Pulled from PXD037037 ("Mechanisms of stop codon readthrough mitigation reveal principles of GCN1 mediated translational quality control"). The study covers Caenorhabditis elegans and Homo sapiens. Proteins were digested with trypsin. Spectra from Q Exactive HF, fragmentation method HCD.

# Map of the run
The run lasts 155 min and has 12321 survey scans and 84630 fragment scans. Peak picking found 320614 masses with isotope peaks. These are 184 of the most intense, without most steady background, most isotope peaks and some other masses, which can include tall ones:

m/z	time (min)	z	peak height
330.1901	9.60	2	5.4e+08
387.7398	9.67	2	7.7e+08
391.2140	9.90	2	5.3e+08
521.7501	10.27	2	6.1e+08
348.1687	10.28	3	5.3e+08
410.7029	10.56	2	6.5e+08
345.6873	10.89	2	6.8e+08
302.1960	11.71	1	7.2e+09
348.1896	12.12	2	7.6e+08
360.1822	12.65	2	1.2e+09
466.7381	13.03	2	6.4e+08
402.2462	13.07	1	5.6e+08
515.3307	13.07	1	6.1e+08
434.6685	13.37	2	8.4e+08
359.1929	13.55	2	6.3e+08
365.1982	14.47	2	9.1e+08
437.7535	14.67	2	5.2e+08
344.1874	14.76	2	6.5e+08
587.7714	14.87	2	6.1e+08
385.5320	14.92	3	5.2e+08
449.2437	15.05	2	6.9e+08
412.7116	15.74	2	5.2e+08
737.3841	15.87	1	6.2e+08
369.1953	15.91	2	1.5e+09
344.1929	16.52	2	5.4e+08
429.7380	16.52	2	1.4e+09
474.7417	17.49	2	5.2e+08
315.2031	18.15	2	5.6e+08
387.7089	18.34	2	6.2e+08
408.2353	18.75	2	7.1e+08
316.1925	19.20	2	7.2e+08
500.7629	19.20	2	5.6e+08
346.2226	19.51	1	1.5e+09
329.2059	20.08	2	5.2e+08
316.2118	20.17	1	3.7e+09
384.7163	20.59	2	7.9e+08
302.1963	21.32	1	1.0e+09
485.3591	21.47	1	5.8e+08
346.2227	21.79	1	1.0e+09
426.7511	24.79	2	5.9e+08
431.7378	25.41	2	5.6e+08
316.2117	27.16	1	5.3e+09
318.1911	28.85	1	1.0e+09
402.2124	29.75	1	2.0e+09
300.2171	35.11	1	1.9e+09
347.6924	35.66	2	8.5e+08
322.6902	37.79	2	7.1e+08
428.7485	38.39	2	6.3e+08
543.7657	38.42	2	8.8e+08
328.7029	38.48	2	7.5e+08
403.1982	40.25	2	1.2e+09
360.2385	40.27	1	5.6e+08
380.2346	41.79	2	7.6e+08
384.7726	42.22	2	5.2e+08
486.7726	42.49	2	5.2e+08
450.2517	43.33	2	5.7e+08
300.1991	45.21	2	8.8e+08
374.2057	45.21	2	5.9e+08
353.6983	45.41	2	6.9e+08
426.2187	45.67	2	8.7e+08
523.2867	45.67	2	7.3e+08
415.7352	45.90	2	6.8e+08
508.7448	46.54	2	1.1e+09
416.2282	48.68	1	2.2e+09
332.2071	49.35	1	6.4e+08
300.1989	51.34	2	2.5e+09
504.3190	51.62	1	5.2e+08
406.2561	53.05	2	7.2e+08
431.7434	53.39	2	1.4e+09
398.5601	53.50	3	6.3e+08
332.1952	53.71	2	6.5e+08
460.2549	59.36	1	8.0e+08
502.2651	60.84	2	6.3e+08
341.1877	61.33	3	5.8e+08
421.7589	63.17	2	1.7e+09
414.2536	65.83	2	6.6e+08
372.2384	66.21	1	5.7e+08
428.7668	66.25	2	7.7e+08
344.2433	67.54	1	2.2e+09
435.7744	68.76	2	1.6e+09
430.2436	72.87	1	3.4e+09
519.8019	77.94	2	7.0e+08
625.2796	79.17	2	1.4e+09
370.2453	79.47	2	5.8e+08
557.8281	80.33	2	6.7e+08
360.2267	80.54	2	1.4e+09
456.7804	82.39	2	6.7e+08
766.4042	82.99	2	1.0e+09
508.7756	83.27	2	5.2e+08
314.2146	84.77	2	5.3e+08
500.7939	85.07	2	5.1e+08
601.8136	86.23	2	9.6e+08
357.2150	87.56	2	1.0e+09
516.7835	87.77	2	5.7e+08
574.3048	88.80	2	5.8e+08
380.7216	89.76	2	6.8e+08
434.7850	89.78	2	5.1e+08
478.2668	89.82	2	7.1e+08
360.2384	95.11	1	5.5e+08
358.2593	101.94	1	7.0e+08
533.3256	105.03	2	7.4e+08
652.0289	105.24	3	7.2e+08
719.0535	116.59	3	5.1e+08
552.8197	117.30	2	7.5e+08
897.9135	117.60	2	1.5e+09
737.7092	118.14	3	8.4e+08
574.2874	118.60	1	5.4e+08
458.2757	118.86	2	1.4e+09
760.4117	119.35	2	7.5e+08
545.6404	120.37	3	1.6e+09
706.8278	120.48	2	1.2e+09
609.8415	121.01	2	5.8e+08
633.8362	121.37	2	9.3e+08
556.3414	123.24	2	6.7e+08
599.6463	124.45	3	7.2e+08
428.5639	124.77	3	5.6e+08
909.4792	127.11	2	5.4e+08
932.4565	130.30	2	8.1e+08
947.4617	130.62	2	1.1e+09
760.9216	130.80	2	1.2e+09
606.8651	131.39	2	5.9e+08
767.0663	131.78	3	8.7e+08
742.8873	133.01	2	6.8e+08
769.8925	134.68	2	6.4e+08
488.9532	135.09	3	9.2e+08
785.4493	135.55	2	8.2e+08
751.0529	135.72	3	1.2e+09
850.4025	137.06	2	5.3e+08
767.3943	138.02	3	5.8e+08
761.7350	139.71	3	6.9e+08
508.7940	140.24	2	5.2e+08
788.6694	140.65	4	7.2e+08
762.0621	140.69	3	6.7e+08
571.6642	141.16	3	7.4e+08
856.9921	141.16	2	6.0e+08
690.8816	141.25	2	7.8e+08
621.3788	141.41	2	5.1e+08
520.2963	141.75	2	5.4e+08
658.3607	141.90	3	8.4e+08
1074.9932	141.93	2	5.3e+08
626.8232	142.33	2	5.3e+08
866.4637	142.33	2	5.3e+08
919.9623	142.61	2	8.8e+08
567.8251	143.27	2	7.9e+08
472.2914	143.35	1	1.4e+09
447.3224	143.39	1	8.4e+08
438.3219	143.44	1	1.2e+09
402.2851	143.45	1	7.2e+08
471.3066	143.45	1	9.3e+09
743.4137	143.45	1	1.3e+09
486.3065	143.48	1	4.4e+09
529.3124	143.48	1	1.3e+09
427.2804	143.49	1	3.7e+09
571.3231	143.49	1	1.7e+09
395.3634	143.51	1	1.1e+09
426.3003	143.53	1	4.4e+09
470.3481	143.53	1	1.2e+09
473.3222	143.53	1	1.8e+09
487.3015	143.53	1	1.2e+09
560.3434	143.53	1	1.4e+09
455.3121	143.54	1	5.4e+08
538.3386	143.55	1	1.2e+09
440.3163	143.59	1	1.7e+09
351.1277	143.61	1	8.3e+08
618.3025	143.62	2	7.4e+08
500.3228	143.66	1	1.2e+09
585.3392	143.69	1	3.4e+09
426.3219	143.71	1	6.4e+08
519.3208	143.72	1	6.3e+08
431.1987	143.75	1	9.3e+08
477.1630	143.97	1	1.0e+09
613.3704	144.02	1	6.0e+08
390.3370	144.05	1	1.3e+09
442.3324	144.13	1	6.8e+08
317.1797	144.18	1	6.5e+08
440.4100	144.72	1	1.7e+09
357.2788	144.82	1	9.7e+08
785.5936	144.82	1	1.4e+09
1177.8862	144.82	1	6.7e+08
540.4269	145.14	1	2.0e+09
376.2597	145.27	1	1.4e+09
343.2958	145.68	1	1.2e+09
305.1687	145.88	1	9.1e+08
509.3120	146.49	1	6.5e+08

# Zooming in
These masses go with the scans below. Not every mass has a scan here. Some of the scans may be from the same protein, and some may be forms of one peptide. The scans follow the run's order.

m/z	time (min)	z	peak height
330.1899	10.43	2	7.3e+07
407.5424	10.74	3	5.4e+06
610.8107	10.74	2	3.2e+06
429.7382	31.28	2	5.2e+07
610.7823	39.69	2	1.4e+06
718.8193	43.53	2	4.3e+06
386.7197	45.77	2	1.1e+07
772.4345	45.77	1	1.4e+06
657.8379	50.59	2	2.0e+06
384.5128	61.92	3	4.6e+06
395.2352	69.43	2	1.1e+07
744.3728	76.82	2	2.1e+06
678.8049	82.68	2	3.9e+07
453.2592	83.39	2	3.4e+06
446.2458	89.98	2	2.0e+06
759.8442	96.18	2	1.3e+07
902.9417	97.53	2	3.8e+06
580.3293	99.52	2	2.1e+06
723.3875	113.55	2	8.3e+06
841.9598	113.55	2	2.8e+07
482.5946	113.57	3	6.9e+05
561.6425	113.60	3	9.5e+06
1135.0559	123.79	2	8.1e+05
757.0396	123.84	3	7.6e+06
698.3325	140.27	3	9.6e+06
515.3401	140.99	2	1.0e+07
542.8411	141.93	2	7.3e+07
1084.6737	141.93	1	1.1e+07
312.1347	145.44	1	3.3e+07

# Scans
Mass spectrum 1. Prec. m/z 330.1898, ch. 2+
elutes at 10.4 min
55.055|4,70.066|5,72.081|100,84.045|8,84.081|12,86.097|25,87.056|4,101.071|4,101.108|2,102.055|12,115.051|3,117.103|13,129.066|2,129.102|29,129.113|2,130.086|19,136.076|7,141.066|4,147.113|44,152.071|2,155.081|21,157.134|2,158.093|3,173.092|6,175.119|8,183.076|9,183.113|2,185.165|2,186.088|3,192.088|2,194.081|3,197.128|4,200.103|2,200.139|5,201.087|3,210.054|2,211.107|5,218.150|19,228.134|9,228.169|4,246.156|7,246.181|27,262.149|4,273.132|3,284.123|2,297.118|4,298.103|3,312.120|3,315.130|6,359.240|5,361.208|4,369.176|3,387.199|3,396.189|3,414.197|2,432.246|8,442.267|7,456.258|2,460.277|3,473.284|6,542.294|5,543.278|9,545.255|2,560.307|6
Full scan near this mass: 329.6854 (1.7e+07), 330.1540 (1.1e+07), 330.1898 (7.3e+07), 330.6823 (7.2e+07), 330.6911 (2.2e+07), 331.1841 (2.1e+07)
Candidates: {"GGANIAR isolated at M+1": "75%", "GAGLDVK": "5%"}
The fragments do not clearly separate these candidates.
Source protein: V-type proton ATPase subunit D (vha-14, P34462), if the peptide is right
Peak labels for the first candidate: [(175.119, "y1 +R"), (246.156, "y2 +A"), (359.240, "y3 +I"), (473.284, "y4 +N"), (115.051, "b2 +GG"), (186.088, "b3 +A"), (456.258, "y4-NH3"), (396.189, "b5-NH3"), (87.056, "a2"), (158.093, "a3"), (86.097, "immonium L/I"), (129.113, "immonium R")]

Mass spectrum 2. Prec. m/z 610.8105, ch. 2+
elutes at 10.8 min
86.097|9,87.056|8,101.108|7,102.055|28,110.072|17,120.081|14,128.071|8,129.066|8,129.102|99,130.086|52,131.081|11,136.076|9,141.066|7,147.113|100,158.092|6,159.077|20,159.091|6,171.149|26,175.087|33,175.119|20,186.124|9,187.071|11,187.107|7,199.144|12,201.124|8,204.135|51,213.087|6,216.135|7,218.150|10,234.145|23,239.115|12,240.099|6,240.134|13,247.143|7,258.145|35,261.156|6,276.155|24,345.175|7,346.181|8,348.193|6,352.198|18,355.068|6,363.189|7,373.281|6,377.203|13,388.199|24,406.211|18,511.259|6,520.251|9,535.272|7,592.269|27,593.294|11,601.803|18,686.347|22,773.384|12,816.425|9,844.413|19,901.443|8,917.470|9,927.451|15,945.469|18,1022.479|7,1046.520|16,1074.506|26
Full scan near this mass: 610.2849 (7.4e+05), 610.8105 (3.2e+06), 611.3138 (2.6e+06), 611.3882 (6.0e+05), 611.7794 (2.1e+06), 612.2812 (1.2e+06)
Candidates: {"VVTRDDSATEK": "99%"}
Source protein: DNA-directed RNA polymerase II subunit RPB2 (rpb-2, Q10578)
Peak labels: [(147.113, "y1 +K"), (276.155, "y2 +E"), (377.203, "y3 +T"), (535.272, "y5 +SA"), (1022.479, "y9"), (199.144, "b2 +VV"), (686.347, "b6"), (773.384, "b7 +S"), (844.413, "b8 +A"), (945.469, "b9 +T"), (1074.506, "b10 +E"), (129.102, "y1-H2O"), (130.086, "y1-NH3"), (258.145, "y2-H2O"), (927.451, "b9-H2O"), (171.149, "a2"), (816.425, "a8"), (917.470, "a9"), (601.803, "prec-H2O++"), (101.108, "immonium K"), (102.055, "immonium E")]

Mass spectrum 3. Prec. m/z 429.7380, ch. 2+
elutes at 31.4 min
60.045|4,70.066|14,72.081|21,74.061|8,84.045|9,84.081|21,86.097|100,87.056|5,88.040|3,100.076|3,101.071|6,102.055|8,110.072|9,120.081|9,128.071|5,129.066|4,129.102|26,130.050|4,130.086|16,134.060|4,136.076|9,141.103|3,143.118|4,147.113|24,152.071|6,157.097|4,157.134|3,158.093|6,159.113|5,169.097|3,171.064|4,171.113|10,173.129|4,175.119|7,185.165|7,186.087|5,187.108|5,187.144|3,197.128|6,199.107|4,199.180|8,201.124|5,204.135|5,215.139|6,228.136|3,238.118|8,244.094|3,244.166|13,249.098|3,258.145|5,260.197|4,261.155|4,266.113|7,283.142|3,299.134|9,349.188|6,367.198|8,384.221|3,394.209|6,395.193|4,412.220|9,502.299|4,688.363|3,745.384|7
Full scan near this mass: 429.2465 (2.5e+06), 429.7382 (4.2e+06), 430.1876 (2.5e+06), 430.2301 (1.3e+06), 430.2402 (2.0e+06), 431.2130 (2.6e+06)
Candidates: {"LGADLQNK": "75%"}
Source protein: GILT-like protein F37H8.5 (F37H8.5, O17861), if the peptide is right
Peak labels: [(147.113, "y1 +K"), (261.155, "y2 +N"), (502.299, "y4 +LQ"), (688.363, "y6 +AD"), (745.384, "y7 +G"), (171.113, "b2 +LG"), (129.102, "y1-H2O"), (130.086, "y1-NH3"), (143.118, "a2"), (244.094, "GAD internal"), (84.045, "immonium Q-NH3"), (84.081, "immonium K-NH3"), (86.097, "immonium L/I"), (87.056, "immonium N"), (88.040, "immonium D"), (101.071, "immonium Q")]

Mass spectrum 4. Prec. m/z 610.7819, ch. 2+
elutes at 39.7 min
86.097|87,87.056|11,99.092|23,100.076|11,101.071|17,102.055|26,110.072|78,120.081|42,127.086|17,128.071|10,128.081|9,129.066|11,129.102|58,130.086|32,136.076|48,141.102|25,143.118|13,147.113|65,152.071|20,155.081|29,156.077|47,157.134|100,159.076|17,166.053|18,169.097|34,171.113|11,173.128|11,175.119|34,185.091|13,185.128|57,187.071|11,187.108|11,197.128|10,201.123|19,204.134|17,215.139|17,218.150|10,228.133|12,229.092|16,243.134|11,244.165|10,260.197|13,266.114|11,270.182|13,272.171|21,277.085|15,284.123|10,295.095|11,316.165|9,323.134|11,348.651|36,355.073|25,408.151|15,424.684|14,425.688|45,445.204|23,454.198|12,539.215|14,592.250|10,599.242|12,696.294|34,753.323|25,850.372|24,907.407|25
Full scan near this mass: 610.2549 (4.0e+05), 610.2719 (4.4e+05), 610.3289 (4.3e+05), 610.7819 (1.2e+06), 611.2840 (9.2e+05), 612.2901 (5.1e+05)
Candidates: {"ALEGPGPGEDAAH": "99%"}
Source protein: V-type proton ATPase subunit D (vha-14, P34462)
Peak labels: [(156.077, "y1 +H"), (599.242, "y6"), (696.294, "y7 +P"), (348.651, "y7++"), (850.372, "y9 +PG"), (425.688, "y9++"), (454.198, "y10++ +G"), (185.128, "b2 +AL"), (157.134, "a2"), (266.114, "EGP-H2O internal"), (284.123, "EGP internal"), (86.097, "immonium L/I"), (102.055, "immonium E"), (110.072, "immonium H")]

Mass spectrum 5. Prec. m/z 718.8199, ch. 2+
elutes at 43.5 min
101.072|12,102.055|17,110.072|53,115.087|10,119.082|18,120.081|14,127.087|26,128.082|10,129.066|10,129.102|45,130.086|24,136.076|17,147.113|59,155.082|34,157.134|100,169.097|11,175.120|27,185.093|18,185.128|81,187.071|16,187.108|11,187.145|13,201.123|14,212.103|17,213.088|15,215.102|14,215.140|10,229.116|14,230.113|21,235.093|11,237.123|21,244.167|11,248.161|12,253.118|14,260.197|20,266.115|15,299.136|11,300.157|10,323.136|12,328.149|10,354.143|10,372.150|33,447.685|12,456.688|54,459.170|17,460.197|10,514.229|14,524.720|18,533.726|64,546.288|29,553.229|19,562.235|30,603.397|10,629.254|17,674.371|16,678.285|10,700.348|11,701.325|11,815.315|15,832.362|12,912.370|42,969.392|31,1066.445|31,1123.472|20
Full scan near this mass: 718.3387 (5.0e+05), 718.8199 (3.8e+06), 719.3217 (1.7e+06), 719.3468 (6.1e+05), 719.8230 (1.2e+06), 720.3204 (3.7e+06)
Relative to scan 4, the neutral mass is about 216.08 Da heavier. Shared peaks include scan 4's b2. Shifted by that mass, divided by the ion's charge: that scan's y1 to 372.150 (y3 here), y6 to 815.315 (y8 here), y7 to 912.370 (y9 here), y7++ to 456.688 (y9++ here), y9 to 1066.445 (y11 here).
Candidates: {"ALEGPGPGEDAAHSE": "99%"}
Source protein: V-type proton ATPase subunit D (vha-14, P34462)
Peak labels: [(235.093, "y2 +SE"), (372.150, "y3 +H"), (514.229, "y5 +AA"), (629.254, "y6 +D"), (815.315, "y8 +GE"), (912.370, "y9 +P"), (456.688, "y9++"), (969.392, "y10 +G"), (1066.445, "y11 +P"), (533.726, "y11++"), (1123.472, "y12 +G"), (562.235, "y12++"), (185.128, "b2 +AL"), (354.143, "y3-H2O"), (447.685, "y9-H2O++"), (524.720, "y11-H2O++"), (553.229, "y12-H2O++"), (157.134, "a2"), (127.087, "GP-CO internal"), (155.082, "GP internal"), (187.071, "EG internal"), (212.103, "GPG internal"), (300.157, "LEG internal"), (102.055, "immonium E"), (110.072, "immonium H")]

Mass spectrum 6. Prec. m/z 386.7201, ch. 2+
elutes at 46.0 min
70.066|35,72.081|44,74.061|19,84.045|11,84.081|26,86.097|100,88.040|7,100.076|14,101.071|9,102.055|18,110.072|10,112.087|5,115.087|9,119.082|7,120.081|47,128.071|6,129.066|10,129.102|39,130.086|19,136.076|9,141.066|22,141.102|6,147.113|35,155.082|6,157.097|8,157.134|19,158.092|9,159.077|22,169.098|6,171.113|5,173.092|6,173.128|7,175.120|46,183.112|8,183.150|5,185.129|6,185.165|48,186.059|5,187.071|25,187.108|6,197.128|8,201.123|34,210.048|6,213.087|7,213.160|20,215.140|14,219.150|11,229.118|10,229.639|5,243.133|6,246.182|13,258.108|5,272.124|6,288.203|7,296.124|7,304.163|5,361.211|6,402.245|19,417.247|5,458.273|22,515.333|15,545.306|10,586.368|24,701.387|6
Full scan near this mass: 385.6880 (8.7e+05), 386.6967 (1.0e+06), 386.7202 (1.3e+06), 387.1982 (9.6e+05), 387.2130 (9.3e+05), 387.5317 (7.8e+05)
Candidates: {"ADALNLR": "99%"}
Source protein: V-type proton ATPase subunit D (vha-14, P34462)
Peak labels: [(175.120, "y1 +R"), (288.203, "y2 +L"), (402.245, "y3 +N"), (515.333, "y4 +L"), (586.368, "y5 +A"), (701.387, "y6 +D"), (187.071, "b2 +AD"), (258.108, "b3 +A"), (158.092, "y1-NH3"), (159.077, "a2"), (86.097, "immonium L/I"), (88.040, "immonium D"), (112.087, "immonium R-NH3")]

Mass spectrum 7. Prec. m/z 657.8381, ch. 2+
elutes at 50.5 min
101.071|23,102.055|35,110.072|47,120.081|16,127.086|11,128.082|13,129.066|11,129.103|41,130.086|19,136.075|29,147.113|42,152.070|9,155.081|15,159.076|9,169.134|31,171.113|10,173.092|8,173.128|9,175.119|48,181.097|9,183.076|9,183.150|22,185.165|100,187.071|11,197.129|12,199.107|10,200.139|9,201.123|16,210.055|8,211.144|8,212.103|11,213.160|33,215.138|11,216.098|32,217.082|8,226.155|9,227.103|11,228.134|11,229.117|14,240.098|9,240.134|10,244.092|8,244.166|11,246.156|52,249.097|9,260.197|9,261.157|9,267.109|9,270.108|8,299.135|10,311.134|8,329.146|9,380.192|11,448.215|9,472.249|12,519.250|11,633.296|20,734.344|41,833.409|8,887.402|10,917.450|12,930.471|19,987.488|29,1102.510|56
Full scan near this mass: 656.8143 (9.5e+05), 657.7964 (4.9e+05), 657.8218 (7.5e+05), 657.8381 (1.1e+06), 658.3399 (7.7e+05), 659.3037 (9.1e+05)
Candidates: {"LVDGPVTNASDAR": "99%"}
Source protein: Non-centrosomal microtubule array protein 1 (noca-1, G5EEK3)
Peak labels: [(175.119, "y1 +R"), (246.156, "y2 +A"), (448.215, "y4 +SD"), (519.250, "y5 +A"), (633.296, "y6 +N"), (734.344, "y7 +T"), (833.409, "y8 +V"), (930.471, "y9 +P"), (987.488, "y10 +G"), (1102.510, "y11 +D"), (213.160, "b2 +LV"), (185.165, "a2"), (270.108, "DGP internal")]

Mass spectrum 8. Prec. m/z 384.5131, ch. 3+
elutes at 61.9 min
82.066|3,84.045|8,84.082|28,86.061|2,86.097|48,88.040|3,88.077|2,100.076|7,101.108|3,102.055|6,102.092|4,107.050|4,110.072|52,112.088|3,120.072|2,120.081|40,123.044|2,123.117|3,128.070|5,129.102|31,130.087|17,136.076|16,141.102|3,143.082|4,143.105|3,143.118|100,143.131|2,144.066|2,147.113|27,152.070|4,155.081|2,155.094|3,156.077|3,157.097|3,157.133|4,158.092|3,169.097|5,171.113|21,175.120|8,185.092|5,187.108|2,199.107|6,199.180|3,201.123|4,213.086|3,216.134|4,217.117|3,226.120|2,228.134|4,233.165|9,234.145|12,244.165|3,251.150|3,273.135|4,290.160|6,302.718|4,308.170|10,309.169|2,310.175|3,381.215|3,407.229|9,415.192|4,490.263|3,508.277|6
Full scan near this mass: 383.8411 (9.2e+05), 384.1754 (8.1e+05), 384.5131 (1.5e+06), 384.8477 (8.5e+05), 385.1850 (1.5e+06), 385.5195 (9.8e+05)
Candidates: no peptide assigned

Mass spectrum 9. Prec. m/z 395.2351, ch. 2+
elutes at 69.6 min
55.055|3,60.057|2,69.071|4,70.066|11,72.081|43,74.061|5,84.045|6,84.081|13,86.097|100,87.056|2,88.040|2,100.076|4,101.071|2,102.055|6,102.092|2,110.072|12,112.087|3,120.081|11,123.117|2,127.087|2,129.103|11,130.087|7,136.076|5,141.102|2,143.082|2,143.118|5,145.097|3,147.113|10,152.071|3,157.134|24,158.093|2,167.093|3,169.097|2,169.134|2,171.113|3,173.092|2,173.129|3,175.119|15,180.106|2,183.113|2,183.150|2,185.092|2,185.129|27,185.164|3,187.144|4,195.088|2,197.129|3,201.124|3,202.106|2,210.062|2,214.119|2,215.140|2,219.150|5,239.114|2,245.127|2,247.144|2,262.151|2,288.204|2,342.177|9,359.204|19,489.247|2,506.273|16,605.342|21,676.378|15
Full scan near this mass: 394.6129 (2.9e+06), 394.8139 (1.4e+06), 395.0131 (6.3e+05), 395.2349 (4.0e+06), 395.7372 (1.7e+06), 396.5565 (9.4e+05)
Candidates: {"IAVFPSR": "99%"}
Source protein: V-type proton ATPase subunit D (vha-14, P34462)
Peak labels: [(175.119, "y1 +R"), (262.151, "y2 +S"), (359.204, "y3 +P"), (506.273, "y4 +F"), (605.342, "y5 +V"), (676.378, "y6 +A"), (185.129, "b2 +IA"), (158.093, "y1-NH3"), (245.127, "y2-NH3"), (342.177, "y3-NH3"), (489.247, "y4-NH3"), (157.134, "a2"), (143.118, "AV-CO internal"), (171.113, "AV internal"), (185.092, "PS internal"), (219.150, "VF-CO internal"), (247.144, "VF internal"), (70.066, "immonium P"), (72.081, "immonium V"), (86.097, "immonium L/I"), (112.087, "immonium R-NH3"), (120.081, "immonium F")]

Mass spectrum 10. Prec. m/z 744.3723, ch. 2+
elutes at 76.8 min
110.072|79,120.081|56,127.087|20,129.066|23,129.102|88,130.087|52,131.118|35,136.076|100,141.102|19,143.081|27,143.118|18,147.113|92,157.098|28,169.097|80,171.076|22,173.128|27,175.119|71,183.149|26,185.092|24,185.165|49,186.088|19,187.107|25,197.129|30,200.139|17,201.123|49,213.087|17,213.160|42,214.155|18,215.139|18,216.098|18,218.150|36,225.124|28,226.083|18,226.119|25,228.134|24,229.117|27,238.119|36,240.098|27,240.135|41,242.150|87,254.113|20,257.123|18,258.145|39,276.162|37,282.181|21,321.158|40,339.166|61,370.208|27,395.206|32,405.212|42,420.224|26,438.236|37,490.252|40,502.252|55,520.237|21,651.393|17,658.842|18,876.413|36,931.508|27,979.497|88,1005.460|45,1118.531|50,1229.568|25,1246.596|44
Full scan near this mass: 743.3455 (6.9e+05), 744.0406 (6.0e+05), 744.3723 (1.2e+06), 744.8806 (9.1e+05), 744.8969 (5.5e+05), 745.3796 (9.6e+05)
Candidates: {"IQQLENELDETR": "99%"}
Source protein: Non-centrosomal microtubule array protein 1 (noca-1, G5EEK3)
Peak labels: [(175.119, "y1 +R"), (276.162, "y2 +T"), (405.212, "y3 +E"), (520.237, "y4 +D"), (876.413, "y7 +NEL"), (1005.460, "y8 +E"), (1118.531, "y9 +L"), (1246.596, "y10 +Q"), (242.150, "b2 +IQ"), (370.208, "b3 +Q"), (1229.568, "y10-NH3"), (225.124, "b2-NH3"), (214.155, "a2")]

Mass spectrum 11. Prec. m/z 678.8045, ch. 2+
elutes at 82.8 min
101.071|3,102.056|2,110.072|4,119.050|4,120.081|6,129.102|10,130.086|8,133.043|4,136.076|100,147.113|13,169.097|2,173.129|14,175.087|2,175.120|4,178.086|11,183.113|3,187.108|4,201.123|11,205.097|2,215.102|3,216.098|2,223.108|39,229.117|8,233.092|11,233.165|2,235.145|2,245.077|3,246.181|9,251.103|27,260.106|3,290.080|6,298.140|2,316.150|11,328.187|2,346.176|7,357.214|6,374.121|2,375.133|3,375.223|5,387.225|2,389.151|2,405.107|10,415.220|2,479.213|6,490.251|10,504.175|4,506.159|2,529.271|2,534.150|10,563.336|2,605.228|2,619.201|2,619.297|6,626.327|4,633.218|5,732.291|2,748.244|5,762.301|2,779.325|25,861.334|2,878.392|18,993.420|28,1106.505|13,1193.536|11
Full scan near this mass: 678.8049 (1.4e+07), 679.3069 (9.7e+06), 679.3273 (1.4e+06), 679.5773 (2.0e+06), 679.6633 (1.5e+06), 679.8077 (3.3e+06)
Candidates: {"YSLDVC(cam)EDEVK": "99%"}
Source protein: Glutamate dehydrogenase (gdh-1, Q23621)
Peak labels: [(147.113, "y1 +K"), (246.181, "y2 +V"), (375.223, "y3 +E"), (490.251, "y4 +D"), (619.297, "y5 +E"), (779.325, "y6 +C(cam)"), (878.392, "y7 +V"), (993.420, "y8 +D"), (1106.505, "y9 +L"), (1193.536, "y10 +S"), (251.103, "b2 +YS"), (479.213, "b4 +LD"), (129.102, "y1-H2O"), (130.086, "y1-NH3"), (357.214, "y3-H2O"), (762.301, "y6-NH3"), (233.092, "b2-H2O"), (346.176, "b3-H2O"), (223.108, "a2"), (173.129, "SL-CO internal"), (183.113, "SL-H2O internal"), (187.108, "DV-CO internal"), (201.123, "SL internal"), (215.102, "DV internal"), (229.117, "LD internal"), (245.077, "ED internal"), (260.106, "VC(cam) internal"), (290.080, "C(cam)E internal"), (298.140, "SLD-H2O internal"), (316.150, "SLD internal"), (328.187, "LDV internal"), (374.121, "EDE internal"), (375.133, "DVC(cam) internal"), (389.151, "VC(cam)E internal"), (405.107, "C(cam)ED internal"), (415.220, "SLDV internal"), (504.175, "DVC(cam)E internal"), (534.150, "C(cam)EDE internal"), (102.056, "immonium E"), (133.043, "immonium C(cam)"), (136.076, "immonium Y")]

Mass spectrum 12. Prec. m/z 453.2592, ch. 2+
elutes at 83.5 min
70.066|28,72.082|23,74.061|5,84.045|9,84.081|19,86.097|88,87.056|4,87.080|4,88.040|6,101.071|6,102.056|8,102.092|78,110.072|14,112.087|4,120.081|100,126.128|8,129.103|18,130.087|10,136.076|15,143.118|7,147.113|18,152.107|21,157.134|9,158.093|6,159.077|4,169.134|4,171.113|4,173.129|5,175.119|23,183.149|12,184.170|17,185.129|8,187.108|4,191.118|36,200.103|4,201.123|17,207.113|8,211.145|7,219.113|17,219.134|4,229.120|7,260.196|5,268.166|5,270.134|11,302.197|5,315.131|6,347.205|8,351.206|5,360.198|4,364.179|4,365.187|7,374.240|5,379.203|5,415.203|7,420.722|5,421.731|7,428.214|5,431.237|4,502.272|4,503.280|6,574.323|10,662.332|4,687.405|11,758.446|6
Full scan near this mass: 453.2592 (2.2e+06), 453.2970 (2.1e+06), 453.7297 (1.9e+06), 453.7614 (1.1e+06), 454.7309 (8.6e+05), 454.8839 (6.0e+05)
Candidates: {"FALAENLK": "99%"}
Source protein: Serine or cysteine protease inhibitor (srp-1, G5EE40)
Peak labels: [(147.113, "y1 +K"), (260.196, "y2 +L"), (374.240, "y3 +N"), (503.280, "y4 +E"), (574.323, "y5 +A"), (687.405, "y6 +L"), (758.446, "y7 +A"), (219.113, "b2 +FA"), (129.103, "y1-H2O"), (130.087, "y1-NH3"), (191.118, "a2"), (315.131, "AEN internal"), (428.214, "LAEN internal"), (84.045, "immonium E-H2O"), (84.081, "immonium K-NH3"), (86.097, "immonium L/I"), (87.056, "immonium N"), (102.056, "immonium E"), (120.081, "immonium F")]

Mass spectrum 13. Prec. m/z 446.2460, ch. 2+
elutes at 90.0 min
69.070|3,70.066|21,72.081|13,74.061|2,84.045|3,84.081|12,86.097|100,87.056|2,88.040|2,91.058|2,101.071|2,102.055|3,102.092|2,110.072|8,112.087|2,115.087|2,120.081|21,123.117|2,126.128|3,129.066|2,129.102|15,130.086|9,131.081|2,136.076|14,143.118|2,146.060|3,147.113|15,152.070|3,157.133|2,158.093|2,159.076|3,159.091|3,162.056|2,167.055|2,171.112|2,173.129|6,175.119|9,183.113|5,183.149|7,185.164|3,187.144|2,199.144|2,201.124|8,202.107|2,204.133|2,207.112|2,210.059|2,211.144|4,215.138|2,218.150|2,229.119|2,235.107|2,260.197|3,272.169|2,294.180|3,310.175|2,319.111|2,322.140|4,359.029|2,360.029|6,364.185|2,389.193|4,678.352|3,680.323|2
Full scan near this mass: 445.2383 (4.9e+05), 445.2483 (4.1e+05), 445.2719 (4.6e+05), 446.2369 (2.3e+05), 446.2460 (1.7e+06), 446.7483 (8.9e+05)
Candidates: no peptide assigned

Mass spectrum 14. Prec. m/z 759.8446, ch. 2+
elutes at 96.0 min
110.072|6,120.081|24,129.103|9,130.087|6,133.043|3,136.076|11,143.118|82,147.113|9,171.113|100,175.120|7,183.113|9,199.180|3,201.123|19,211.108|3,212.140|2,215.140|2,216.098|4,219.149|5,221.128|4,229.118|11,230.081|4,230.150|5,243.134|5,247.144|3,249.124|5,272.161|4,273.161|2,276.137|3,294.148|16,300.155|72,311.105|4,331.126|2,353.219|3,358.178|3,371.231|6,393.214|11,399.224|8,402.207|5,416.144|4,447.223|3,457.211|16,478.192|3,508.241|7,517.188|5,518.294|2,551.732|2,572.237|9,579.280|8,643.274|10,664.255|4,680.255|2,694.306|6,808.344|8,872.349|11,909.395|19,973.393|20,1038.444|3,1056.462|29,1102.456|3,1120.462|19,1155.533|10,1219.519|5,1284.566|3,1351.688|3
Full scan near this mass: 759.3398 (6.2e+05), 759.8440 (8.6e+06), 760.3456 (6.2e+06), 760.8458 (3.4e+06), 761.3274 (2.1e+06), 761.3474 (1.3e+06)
Candidates: {"GLEVFTNDADYM(ox)K": "99%"}
Source protein: Glutamate dehydrogenase (gdh-1, Q23621)
Peak labels: [(147.113, "y1 +K"), (294.148, "y2 +M(ox)"), (457.211, "y3 +Y"), (572.237, "y4 +D"), (643.274, "y5 +A"), (872.349, "y7 +ND"), (973.393, "y8 +T"), (1120.462, "y9 +F"), (1219.519, "y10 +V"), (171.113, "b2 +GL"), (300.155, "b3 +E"), (399.224, "b4 +V"), (129.103, "y1-H2O"), (130.087, "y1-NH3"), (230.150, "y2-CH4SO"), (276.137, "y2-H2O"), (393.214, "y3-CH4SO"), (508.241, "y4-CH4SO"), (579.280, "y5-CH4SO"), (694.306, "y6-CH4SO"), (808.344, "y7-CH4SO"), (909.395, "y8-CH4SO"), (478.192, "y8-H2O++"), (1056.462, "y9-CH4SO"), (1102.456, "y9-H2O"), (551.732, "y9-H2O++"), (1155.533, "y10-CH4SO"), (1284.566, "y11-CH4SO"), (143.118, "a2"), (272.161, "a3"), (371.231, "a4"), (201.123, "EV-CO internal"), (211.108, "EV-H2O internal"), (215.140, "LE-CO internal"), (216.098, "TN internal"), (219.149, "VF-CO internal"), (221.128, "FT-CO internal"), (229.118, "EV internal"), (243.134, "LE internal"), (247.144, "VF internal"), (249.124, "FT internal"), (311.105, "YM(ox) internal"), (331.126, "TND internal"), (416.144, "NDAD internal"), (120.081, "immonium F"), (136.076, "immonium Y")]

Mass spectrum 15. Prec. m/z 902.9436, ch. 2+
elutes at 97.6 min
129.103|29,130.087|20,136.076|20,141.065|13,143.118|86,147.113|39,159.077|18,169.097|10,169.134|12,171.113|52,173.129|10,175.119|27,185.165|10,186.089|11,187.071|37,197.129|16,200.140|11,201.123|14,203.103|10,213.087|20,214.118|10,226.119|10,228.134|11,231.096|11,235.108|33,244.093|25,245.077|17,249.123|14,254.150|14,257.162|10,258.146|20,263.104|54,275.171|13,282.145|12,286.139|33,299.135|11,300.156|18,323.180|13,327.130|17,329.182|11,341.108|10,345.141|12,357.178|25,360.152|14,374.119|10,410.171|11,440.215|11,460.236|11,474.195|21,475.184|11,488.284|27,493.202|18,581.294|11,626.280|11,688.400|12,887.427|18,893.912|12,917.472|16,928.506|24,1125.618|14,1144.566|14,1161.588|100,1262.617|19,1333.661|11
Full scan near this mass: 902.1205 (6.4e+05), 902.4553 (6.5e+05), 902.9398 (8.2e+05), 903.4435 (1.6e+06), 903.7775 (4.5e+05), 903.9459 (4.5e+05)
Candidates: {"GEIGDATPFNDTVNVQK": "99%"}
Source protein: DNA-directed RNA polymerase II subunit RPB2 (rpb-2, Q10578)
Peak labels: [(147.113, "y1 +K"), (275.171, "y2 +Q"), (488.284, "y4 +NV"), (688.400, "y6 +TV"), (917.472, "y8 +ND"), (1161.588, "y10 +PF"), (581.294, "y10++"), (1333.661, "y12 +AT"), (187.071, "b2 +GE"), (300.156, "b3 +I"), (357.178, "b4 +G"), (129.103, "y1-H2O"), (130.087, "y1-NH3"), (257.162, "y2-H2O"), (258.146, "y2-NH3"), (1144.566, "y10-NH3"), (282.145, "b3-H2O"), (626.280, "b7-H2O"), (159.077, "a2"), (329.182, "a4"), (244.093, "GDA internal"), (286.139, "IGD internal"), (345.141, "GDAT internal"), (474.195, "PFND internal")]

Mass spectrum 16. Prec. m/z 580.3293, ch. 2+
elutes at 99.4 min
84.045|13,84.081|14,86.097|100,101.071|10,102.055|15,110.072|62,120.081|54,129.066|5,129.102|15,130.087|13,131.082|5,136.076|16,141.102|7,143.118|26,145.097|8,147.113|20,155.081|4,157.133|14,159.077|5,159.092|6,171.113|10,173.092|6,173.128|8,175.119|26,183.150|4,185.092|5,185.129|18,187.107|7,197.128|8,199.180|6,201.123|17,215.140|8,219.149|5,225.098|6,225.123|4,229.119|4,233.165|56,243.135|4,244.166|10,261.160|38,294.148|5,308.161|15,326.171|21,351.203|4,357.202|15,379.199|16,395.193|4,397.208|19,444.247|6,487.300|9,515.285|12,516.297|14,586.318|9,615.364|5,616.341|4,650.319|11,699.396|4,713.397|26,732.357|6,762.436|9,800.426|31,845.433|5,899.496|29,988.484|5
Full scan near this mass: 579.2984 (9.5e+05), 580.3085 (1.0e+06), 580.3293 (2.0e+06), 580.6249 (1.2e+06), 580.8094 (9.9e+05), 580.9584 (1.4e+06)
Candidates: {"LFVSPEQAIR": "99%"}
Source protein: Serine or cysteine protease inhibitor (srp-1, G5EE40)
Peak labels: [(175.119, "y1 +R"), (487.300, "y4 +QAI"), (616.341, "y5 +E"), (713.397, "y6 +P"), (357.202, "y6++"), (800.426, "y7 +S"), (899.496, "y8 +V"), (261.160, "b2 +LF"), (233.165, "a2"), (157.133, "AI-CO internal"), (185.092, "SP internal"), (185.129, "AI internal"), (187.107, "VS internal"), (84.045, "immonium E-H2O"), (86.097, "immonium L/I"), (101.071, "immonium Q"), (102.055, "immonium E"), (120.081, "immonium F")]

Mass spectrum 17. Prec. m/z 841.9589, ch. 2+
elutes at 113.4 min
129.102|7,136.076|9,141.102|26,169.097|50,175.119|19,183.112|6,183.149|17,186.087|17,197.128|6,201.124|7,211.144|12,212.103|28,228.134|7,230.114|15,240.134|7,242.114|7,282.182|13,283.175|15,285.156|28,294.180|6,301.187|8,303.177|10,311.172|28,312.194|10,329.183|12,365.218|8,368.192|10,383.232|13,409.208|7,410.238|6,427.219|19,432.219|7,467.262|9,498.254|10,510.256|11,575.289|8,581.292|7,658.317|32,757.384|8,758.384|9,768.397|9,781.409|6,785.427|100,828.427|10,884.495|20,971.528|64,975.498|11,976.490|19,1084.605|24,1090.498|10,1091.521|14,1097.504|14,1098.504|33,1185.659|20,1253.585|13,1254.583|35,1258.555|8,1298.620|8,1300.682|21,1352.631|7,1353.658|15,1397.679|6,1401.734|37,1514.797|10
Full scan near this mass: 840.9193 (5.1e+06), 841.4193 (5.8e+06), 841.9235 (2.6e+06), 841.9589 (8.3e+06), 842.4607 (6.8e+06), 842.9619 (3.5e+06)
Candidates: {"APITDTLSVPLSQQGR": "99%"}
Source protein: NADH dehydrogenase [ubiquinone] iron-sulfur protein 5 (nduf-5, Q9N3D9)
Peak labels: [(175.119, "y1 +R"), (575.289, "y5"), (785.427, "y7 +PL"), (884.495, "y8 +V"), (971.528, "y9 +S"), (1084.605, "y10 +L"), (1185.659, "y11 +T"), (1300.682, "y12 +D"), (1401.734, "y13 +T"), (169.097, "b2 +AP"), (282.182, "b3 +I"), (383.232, "b4 +T"), (498.254, "b5 +D"), (768.397, "y7-NH3"), (365.218, "b4-H2O"), (581.292, "b6-H2O"), (781.409, "b8-H2O"), (141.102, "a2"), (183.112, "LS-H2O internal"), (183.149, "PI-CO internal"), (186.087, "QG internal"), (197.128, "VP internal"), (201.124, "LS internal"), (211.144, "PI internal"), (294.180, "PIT-H2O internal"), (312.194, "PIT internal"), (427.219, "PITD internal")]
Another precursor seems to contribute: AGTVVYDFAVPEEQR (2+), giving b3 230.114, y2 303.177, b4 329.183, y3 432.219, y5 658.317, y6 757.384, y7 828.427, y10 1253.585

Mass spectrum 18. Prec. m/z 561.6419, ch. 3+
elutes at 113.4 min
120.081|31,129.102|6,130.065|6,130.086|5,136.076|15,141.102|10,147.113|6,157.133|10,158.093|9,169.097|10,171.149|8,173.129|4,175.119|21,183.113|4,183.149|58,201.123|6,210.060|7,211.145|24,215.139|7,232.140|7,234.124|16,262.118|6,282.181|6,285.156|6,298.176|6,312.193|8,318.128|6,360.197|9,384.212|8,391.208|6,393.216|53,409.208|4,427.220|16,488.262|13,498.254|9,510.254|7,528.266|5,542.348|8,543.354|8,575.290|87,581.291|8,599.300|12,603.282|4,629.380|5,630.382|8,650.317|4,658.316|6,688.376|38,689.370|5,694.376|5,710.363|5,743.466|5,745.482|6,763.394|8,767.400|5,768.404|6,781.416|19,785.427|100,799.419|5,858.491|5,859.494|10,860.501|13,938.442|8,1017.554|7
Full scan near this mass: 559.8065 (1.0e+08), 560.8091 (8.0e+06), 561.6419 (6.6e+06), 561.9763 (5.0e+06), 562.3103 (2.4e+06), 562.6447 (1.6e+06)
The same neutral mass as scan 17, at another charge and at about the same time. Shared peaks include scan 17's b2, b3, b5, y1, y5 and y7.
Candidates: {"APITDTLSVPLSQQGR": "99%"}
Source protein: NADH dehydrogenase [ubiquinone] iron-sulfur protein 5 (nduf-5, Q9N3D9)
Peak labels: [(175.119, "y1 +R"), (232.140, "y2 +G"), (360.197, "y3 +Q"), (488.262, "y4 +Q"), (575.290, "y5 +S"), (688.376, "y6 +L"), (785.427, "y7 +P"), (393.216, "y7++"), (169.097, "b2 +AP"), (282.181, "b3 +I"), (498.254, "b5 +TD"), (599.300, "b6 +T"), (799.419, "b8 +LS"), (158.093, "y1-NH3"), (768.404, "y7-NH3"), (384.212, "y7-H2O++"), (581.291, "b6-H2O"), (694.376, "b7-H2O"), (781.416, "b8-H2O"), (141.102, "a2"), (173.129, "LS-CO internal"), (183.113, "LS-H2O internal"), (183.149, "PI-CO internal"), (201.123, "LS internal"), (211.145, "PI internal"), (215.139, "IT internal"), (298.176, "PLS internal"), (312.193, "PIT internal"), (318.128, "TDT internal"), (427.220, "PITD internal"), (528.266, "PITDT internal")]

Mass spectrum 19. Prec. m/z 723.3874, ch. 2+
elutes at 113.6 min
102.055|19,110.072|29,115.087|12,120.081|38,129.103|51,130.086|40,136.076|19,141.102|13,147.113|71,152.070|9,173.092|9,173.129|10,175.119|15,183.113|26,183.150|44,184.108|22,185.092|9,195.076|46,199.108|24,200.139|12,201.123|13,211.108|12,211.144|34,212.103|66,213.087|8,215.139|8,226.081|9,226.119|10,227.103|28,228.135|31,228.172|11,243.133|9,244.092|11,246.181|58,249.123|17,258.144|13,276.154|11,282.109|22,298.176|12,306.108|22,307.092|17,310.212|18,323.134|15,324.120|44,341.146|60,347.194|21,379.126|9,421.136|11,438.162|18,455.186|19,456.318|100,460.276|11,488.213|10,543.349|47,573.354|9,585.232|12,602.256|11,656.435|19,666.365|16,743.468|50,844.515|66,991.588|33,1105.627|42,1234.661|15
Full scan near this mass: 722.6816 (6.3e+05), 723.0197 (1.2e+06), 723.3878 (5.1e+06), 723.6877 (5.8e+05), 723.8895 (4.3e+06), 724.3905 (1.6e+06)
Candidates: {"NPENFTSLSPIVK": "99%"}
Source protein: NADH dehydrogenase [ubiquinone] iron-sulfur protein 5 (nduf-5, Q9N3D9)
Peak labels: [(147.113, "y1 +K"), (246.181, "y2 +V"), (456.318, "y4 +PI"), (543.349, "y5 +S"), (656.435, "y6 +L"), (743.468, "y7 +S"), (844.515, "y8 +T"), (991.588, "y9 +F"), (1105.627, "y10 +N"), (1234.661, "y11 +E"), (666.365, "y12++ +P"), (212.103, "b2 +NP"), (341.146, "b3 +E"), (455.186, "b4 +N"), (602.256, "b5 +F"), (129.103, "y1-H2O"), (130.086, "y1-NH3"), (228.172, "y2-H2O"), (195.076, "b2-NH3"), (323.134, "b3-H2O"), (324.120, "b3-NH3"), (438.162, "b4-NH3"), (585.232, "b5-NH3"), (184.108, "a2"), (173.129, "SL-CO internal"), (183.113, "SL-H2O internal"), (183.150, "PI-CO internal"), (185.092, "SP internal"), (199.108, "PE-CO internal"), (201.123, "SL internal"), (211.144, "PI internal"), (226.081, "EN-H2O internal"), (227.103, "PE internal"), (244.092, "EN internal"), (249.123, "FT internal"), (298.176, "LSP internal"), (310.212, "PIV internal"), (488.213, "PENF internal"), (102.055, "immonium E"), (120.081, "immonium F")]

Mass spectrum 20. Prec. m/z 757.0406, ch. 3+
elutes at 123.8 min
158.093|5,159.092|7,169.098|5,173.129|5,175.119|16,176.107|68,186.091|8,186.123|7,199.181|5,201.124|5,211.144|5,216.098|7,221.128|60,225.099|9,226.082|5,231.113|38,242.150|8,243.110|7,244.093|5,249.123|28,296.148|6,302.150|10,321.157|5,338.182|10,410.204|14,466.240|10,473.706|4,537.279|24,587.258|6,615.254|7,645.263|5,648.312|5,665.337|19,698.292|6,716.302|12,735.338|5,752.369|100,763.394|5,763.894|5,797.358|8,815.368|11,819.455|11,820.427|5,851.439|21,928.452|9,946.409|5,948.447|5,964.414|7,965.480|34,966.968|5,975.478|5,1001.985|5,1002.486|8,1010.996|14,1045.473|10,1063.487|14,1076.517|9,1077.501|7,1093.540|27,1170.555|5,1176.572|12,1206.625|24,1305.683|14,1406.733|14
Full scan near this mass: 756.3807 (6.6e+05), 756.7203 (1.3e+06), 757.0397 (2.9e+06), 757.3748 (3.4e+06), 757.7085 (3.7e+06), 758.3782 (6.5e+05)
Candidates: {"FTAGDFSHTVIQNVSQAQYR": "99%"}
Source protein: V-type proton ATPase subunit D (vha-14, P34462)
Peak labels: [(175.119, "y1 +R"), (338.182, "y2 +Y"), (466.240, "y3 +Q"), (537.279, "y4 +A"), (665.337, "y5 +Q"), (752.369, "y6 +S"), (851.439, "y7 +V"), (965.480, "y8 +N"), (1093.540, "y9 +Q"), (1206.625, "y10 +I"), (1305.683, "y11 +V"), (1406.733, "y12 +T"), (975.478, "y17++"), (1010.996, "y18++ +A"), (249.123, "b2 +FT"), (964.414, "b9"), (1063.487, "b10 +V"), (1176.572, "b11 +I"), (158.093, "y1-NH3"), (321.157, "y2-NH3"), (648.312, "y5-NH3"), (735.338, "y6-NH3"), (948.447, "y8-NH3"), (1076.517, "y9-NH3"), (763.394, "y13-H2O++"), (763.894, "y13-NH3++"), (966.968, "y17-NH3++"), (1001.985, "y18-H2O++"), (1002.486, "y18-NH3++"), (231.113, "b2-H2O"), (302.150, "b3-H2O"), (946.409, "b9-H2O"), (473.706, "b9-H2O++"), (1045.473, "b10-H2O"), (221.128, "a2"), (173.129, "TV-CO internal"), (201.124, "TV internal"), (216.098, "SQ internal"), (225.099, "SH internal"), (242.150, "IQ internal"), (243.110, "QN internal"), (244.093, "AGD internal")]

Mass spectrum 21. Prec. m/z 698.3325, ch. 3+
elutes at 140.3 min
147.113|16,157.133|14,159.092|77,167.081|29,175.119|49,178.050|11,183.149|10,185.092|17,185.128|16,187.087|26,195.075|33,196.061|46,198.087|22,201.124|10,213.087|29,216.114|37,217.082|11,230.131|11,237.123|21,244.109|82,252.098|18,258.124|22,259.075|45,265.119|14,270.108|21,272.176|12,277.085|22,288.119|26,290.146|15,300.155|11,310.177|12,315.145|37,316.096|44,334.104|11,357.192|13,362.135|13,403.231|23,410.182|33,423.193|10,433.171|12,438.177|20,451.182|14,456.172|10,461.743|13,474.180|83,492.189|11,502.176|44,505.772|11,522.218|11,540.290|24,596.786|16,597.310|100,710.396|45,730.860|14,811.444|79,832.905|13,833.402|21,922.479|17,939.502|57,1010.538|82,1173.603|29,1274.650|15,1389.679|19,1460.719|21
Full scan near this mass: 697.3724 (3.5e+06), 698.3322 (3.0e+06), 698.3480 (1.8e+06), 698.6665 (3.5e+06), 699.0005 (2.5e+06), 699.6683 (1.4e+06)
Candidates: {"EM(ox)GWIADTYAQTIGHLDR": "99%"}
Source protein: Glutamate dehydrogenase (gdh-1, Q23621)
Peak labels: [(175.119, "y1 +R"), (290.146, "y2 +D"), (403.231, "y3 +L"), (540.290, "y4 +H"), (597.310, "y5 +G"), (710.396, "y6 +I"), (811.444, "y7 +T"), (939.502, "y8 +Q"), (1010.538, "y9 +A"), (505.772, "y9++"), (1173.603, "y10 +Y"), (1274.650, "y11 +T"), (1389.679, "y12 +D"), (1460.719, "y13 +A"), (730.860, "y13++"), (277.085, "b2 +EM(ox)"), (334.104, "b3 +G"), (922.479, "y8-NH3"), (461.743, "y8-NH3++"), (213.087, "b2-CH4SO"), (259.075, "b2-H2O"), (270.108, "b3-CH4SO"), (316.096, "b3-H2O"), (502.176, "b4-H2O"), (157.133, "IA-CO internal"), (185.128, "IA internal"), (216.114, "GW-CO internal"), (217.082, "DT internal"), (237.123, "TY-CO internal"), (244.109, "GW internal"), (265.119, "TY internal"), (288.119, "ADT internal"), (300.155, "IAD internal"), (357.192, "GWI internal"), (451.182, "ADTY internal"), (159.092, "immonium W")]

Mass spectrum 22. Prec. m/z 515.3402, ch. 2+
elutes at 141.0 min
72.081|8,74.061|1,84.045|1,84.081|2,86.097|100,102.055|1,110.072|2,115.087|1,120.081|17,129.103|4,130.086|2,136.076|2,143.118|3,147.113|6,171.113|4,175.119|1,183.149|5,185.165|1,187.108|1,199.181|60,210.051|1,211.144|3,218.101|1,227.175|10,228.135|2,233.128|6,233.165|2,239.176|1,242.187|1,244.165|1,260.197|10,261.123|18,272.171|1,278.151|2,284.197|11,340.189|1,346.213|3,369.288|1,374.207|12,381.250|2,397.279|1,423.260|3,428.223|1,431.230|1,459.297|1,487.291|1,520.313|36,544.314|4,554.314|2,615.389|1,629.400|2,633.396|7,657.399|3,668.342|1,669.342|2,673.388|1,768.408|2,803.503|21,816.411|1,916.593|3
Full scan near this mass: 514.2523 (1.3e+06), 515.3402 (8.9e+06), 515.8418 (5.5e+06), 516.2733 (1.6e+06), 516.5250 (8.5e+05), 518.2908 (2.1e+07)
Candidates: {"IIGILPYIK": "99%"}
Source protein: DNA-directed RNA polymerase II subunit RPB2 (rpb-2, Q10578)
Peak labels: [(147.113, "y1 +K"), (260.197, "y2 +I"), (423.260, "y3 +Y"), (520.313, "y4 +P"), (633.396, "y5 +L"), (803.503, "y7 +GI"), (916.593, "y8 +I"), (227.175, "b2 +II"), (284.197, "b3 +G"), (397.279, "b4 +I"), (129.103, "y1-H2O"), (130.086, "y1-NH3"), (242.187, "y2-H2O"), (199.181, "a2"), (369.288, "a4"), (143.118, "IG-CO internal"), (171.113, "IG internal"), (183.149, "LP-CO internal"), (211.144, "LP internal"), (233.128, "PY-CO internal"), (261.123, "PY internal"), (374.207, "LPY internal"), (381.250, "GILP internal"), (487.291, "ILPY internal"), (84.081, "immonium K-NH3"), (86.097, "immonium L/I"), (136.076, "immonium Y")]

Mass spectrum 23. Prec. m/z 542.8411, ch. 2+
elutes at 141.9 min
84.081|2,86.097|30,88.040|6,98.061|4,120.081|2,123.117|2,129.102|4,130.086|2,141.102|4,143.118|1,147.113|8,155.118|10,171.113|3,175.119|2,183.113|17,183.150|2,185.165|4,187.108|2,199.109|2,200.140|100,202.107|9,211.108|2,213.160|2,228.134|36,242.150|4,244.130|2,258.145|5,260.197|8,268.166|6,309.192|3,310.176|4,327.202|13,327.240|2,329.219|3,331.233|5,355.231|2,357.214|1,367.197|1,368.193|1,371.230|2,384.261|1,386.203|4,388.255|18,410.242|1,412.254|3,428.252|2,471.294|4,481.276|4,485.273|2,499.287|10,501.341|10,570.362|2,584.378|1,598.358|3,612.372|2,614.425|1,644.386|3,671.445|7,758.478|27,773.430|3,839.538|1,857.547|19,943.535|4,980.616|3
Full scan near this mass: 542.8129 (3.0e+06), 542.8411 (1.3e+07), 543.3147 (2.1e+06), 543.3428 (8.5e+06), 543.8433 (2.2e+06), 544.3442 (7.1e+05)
Candidates: {"NLVSGILGAIK": "99%"}
Source protein: Glutamate dehydrogenase (gdh-1, Q23621)
Peak labels: [(147.113, "y1 +K"), (260.197, "y2 +I"), (331.233, "y3 +A"), (388.255, "y4 +G"), (501.341, "y5 +L"), (614.425, "y6 +I"), (671.445, "y7 +G"), (758.478, "y8 +S"), (857.547, "y9 +V"), (228.134, "b2 +NL"), (327.202, "b3 +V"), (129.102, "y1-H2O"), (130.086, "y1-NH3"), (371.230, "y4-NH3"), (839.538, "y9-H2O"), (211.108, "b2-NH3"), (309.192, "b3-H2O"), (310.176, "b3-NH3"), (200.140, "a2"), (143.118, "GI-CO internal"), (171.113, "GI internal"), (185.165, "LV-CO internal"), (187.108, "VS internal"), (213.160, "LV internal"), (242.150, "LGA internal"), (244.130, "VSG internal"), (258.145, "SGI internal"), (355.231, "ILGA internal"), (357.214, "LVSG internal"), (84.081, "immonium K-NH3"), (86.097, "immonium L/I")]

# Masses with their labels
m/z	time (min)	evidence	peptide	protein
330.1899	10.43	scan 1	GGANIAR isolated at M+1 (uncertain)	vha-14, if the peptide is right
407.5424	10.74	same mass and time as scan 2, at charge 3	VVTRDDSATEK	rpb-2
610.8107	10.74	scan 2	VVTRDDSATEK	rpb-2
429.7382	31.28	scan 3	LGADLQNK (uncertain)	F37H8.5, if the peptide is right
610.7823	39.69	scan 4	ALEGPGPGEDAAH	vha-14
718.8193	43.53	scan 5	ALEGPGPGEDAAHSE	vha-14
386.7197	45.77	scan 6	ADALNLR	vha-14
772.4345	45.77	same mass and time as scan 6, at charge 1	ADALNLR	vha-14
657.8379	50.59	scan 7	LVDGPVTNASDAR	noca-1
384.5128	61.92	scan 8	no label	-
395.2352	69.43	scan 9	IAVFPSR	vha-14
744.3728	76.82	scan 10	IQQLENELDETR	noca-1
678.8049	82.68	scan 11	YSLDVC(cam)EDEVK	gdh-1
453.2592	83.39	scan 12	FALAENLK	srp-1
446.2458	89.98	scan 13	no label	-
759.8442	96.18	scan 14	GLEVFTNDADYM(ox)K	gdh-1
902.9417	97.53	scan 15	GEIGDATPFNDTVNVQK	rpb-2
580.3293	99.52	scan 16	LFVSPEQAIR	srp-1
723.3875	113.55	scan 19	NPENFTSLSPIVK	nduf-5
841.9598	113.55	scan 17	APITDTLSVPLSQQGR	nduf-5
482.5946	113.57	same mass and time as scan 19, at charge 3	NPENFTSLSPIVK	nduf-5
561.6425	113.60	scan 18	APITDTLSVPLSQQGR	nduf-5
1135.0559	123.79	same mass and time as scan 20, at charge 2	FTAGDFSHTVIQNVSQAQYR	vha-14
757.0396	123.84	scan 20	FTAGDFSHTVIQNVSQAQYR	vha-14
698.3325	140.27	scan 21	EM(ox)GWIADTYAQTIGHLDR	gdh-1
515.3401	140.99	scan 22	IIGILPYIK	rpb-2
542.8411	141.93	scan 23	NLVSGILGAIK	gdh-1
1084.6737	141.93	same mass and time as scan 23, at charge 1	NLVSGILGAIK	gdh-1
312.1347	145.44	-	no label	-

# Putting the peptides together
- Scans 2, 15 and 22: 3 peptides of DNA-directed RNA polymerase II subunit RPB2 (rpb-2, Q10578). These scans cover residues 138-148, 262-270 and 1000-1016 of its 1193 residues.
- Scans 4, 5, 6, 9 and 20: 5 peptides of V-type proton ATPase subunit D (vha-14, P34462). These scans cover residues 9-15, 39-45, 76-95 and 223-237 of its 257 residues. Scan 1 may belong here too.
- Scans 7 and 10: 2 peptides of Non-centrosomal microtubule array protein 1 (noca-1, G5EEK3). These scans cover residues 507-519 and 630-641 of its 922 residues.
- Scans 11, 14, 21 and 23: 4 peptides of Glutamate dehydrogenase (gdh-1, Q23621). These scans cover residues 78-88, 130-140, 210-227 and 257-269 of its 536 residues.
- Scans 12 and 16: 2 peptides of Serine or cysteine protease inhibitor (srp-1, G5EE40). These scans cover residues 96-105 and 235-242 of its 366 residues.
- Scans 17, 18 and 19: 2 peptides of NADH dehydrogenase [ubiquinone] iron-sulfur protein 5 (nduf-5, Q9N3D9). These scans cover residues 7-35 of its 121 residues.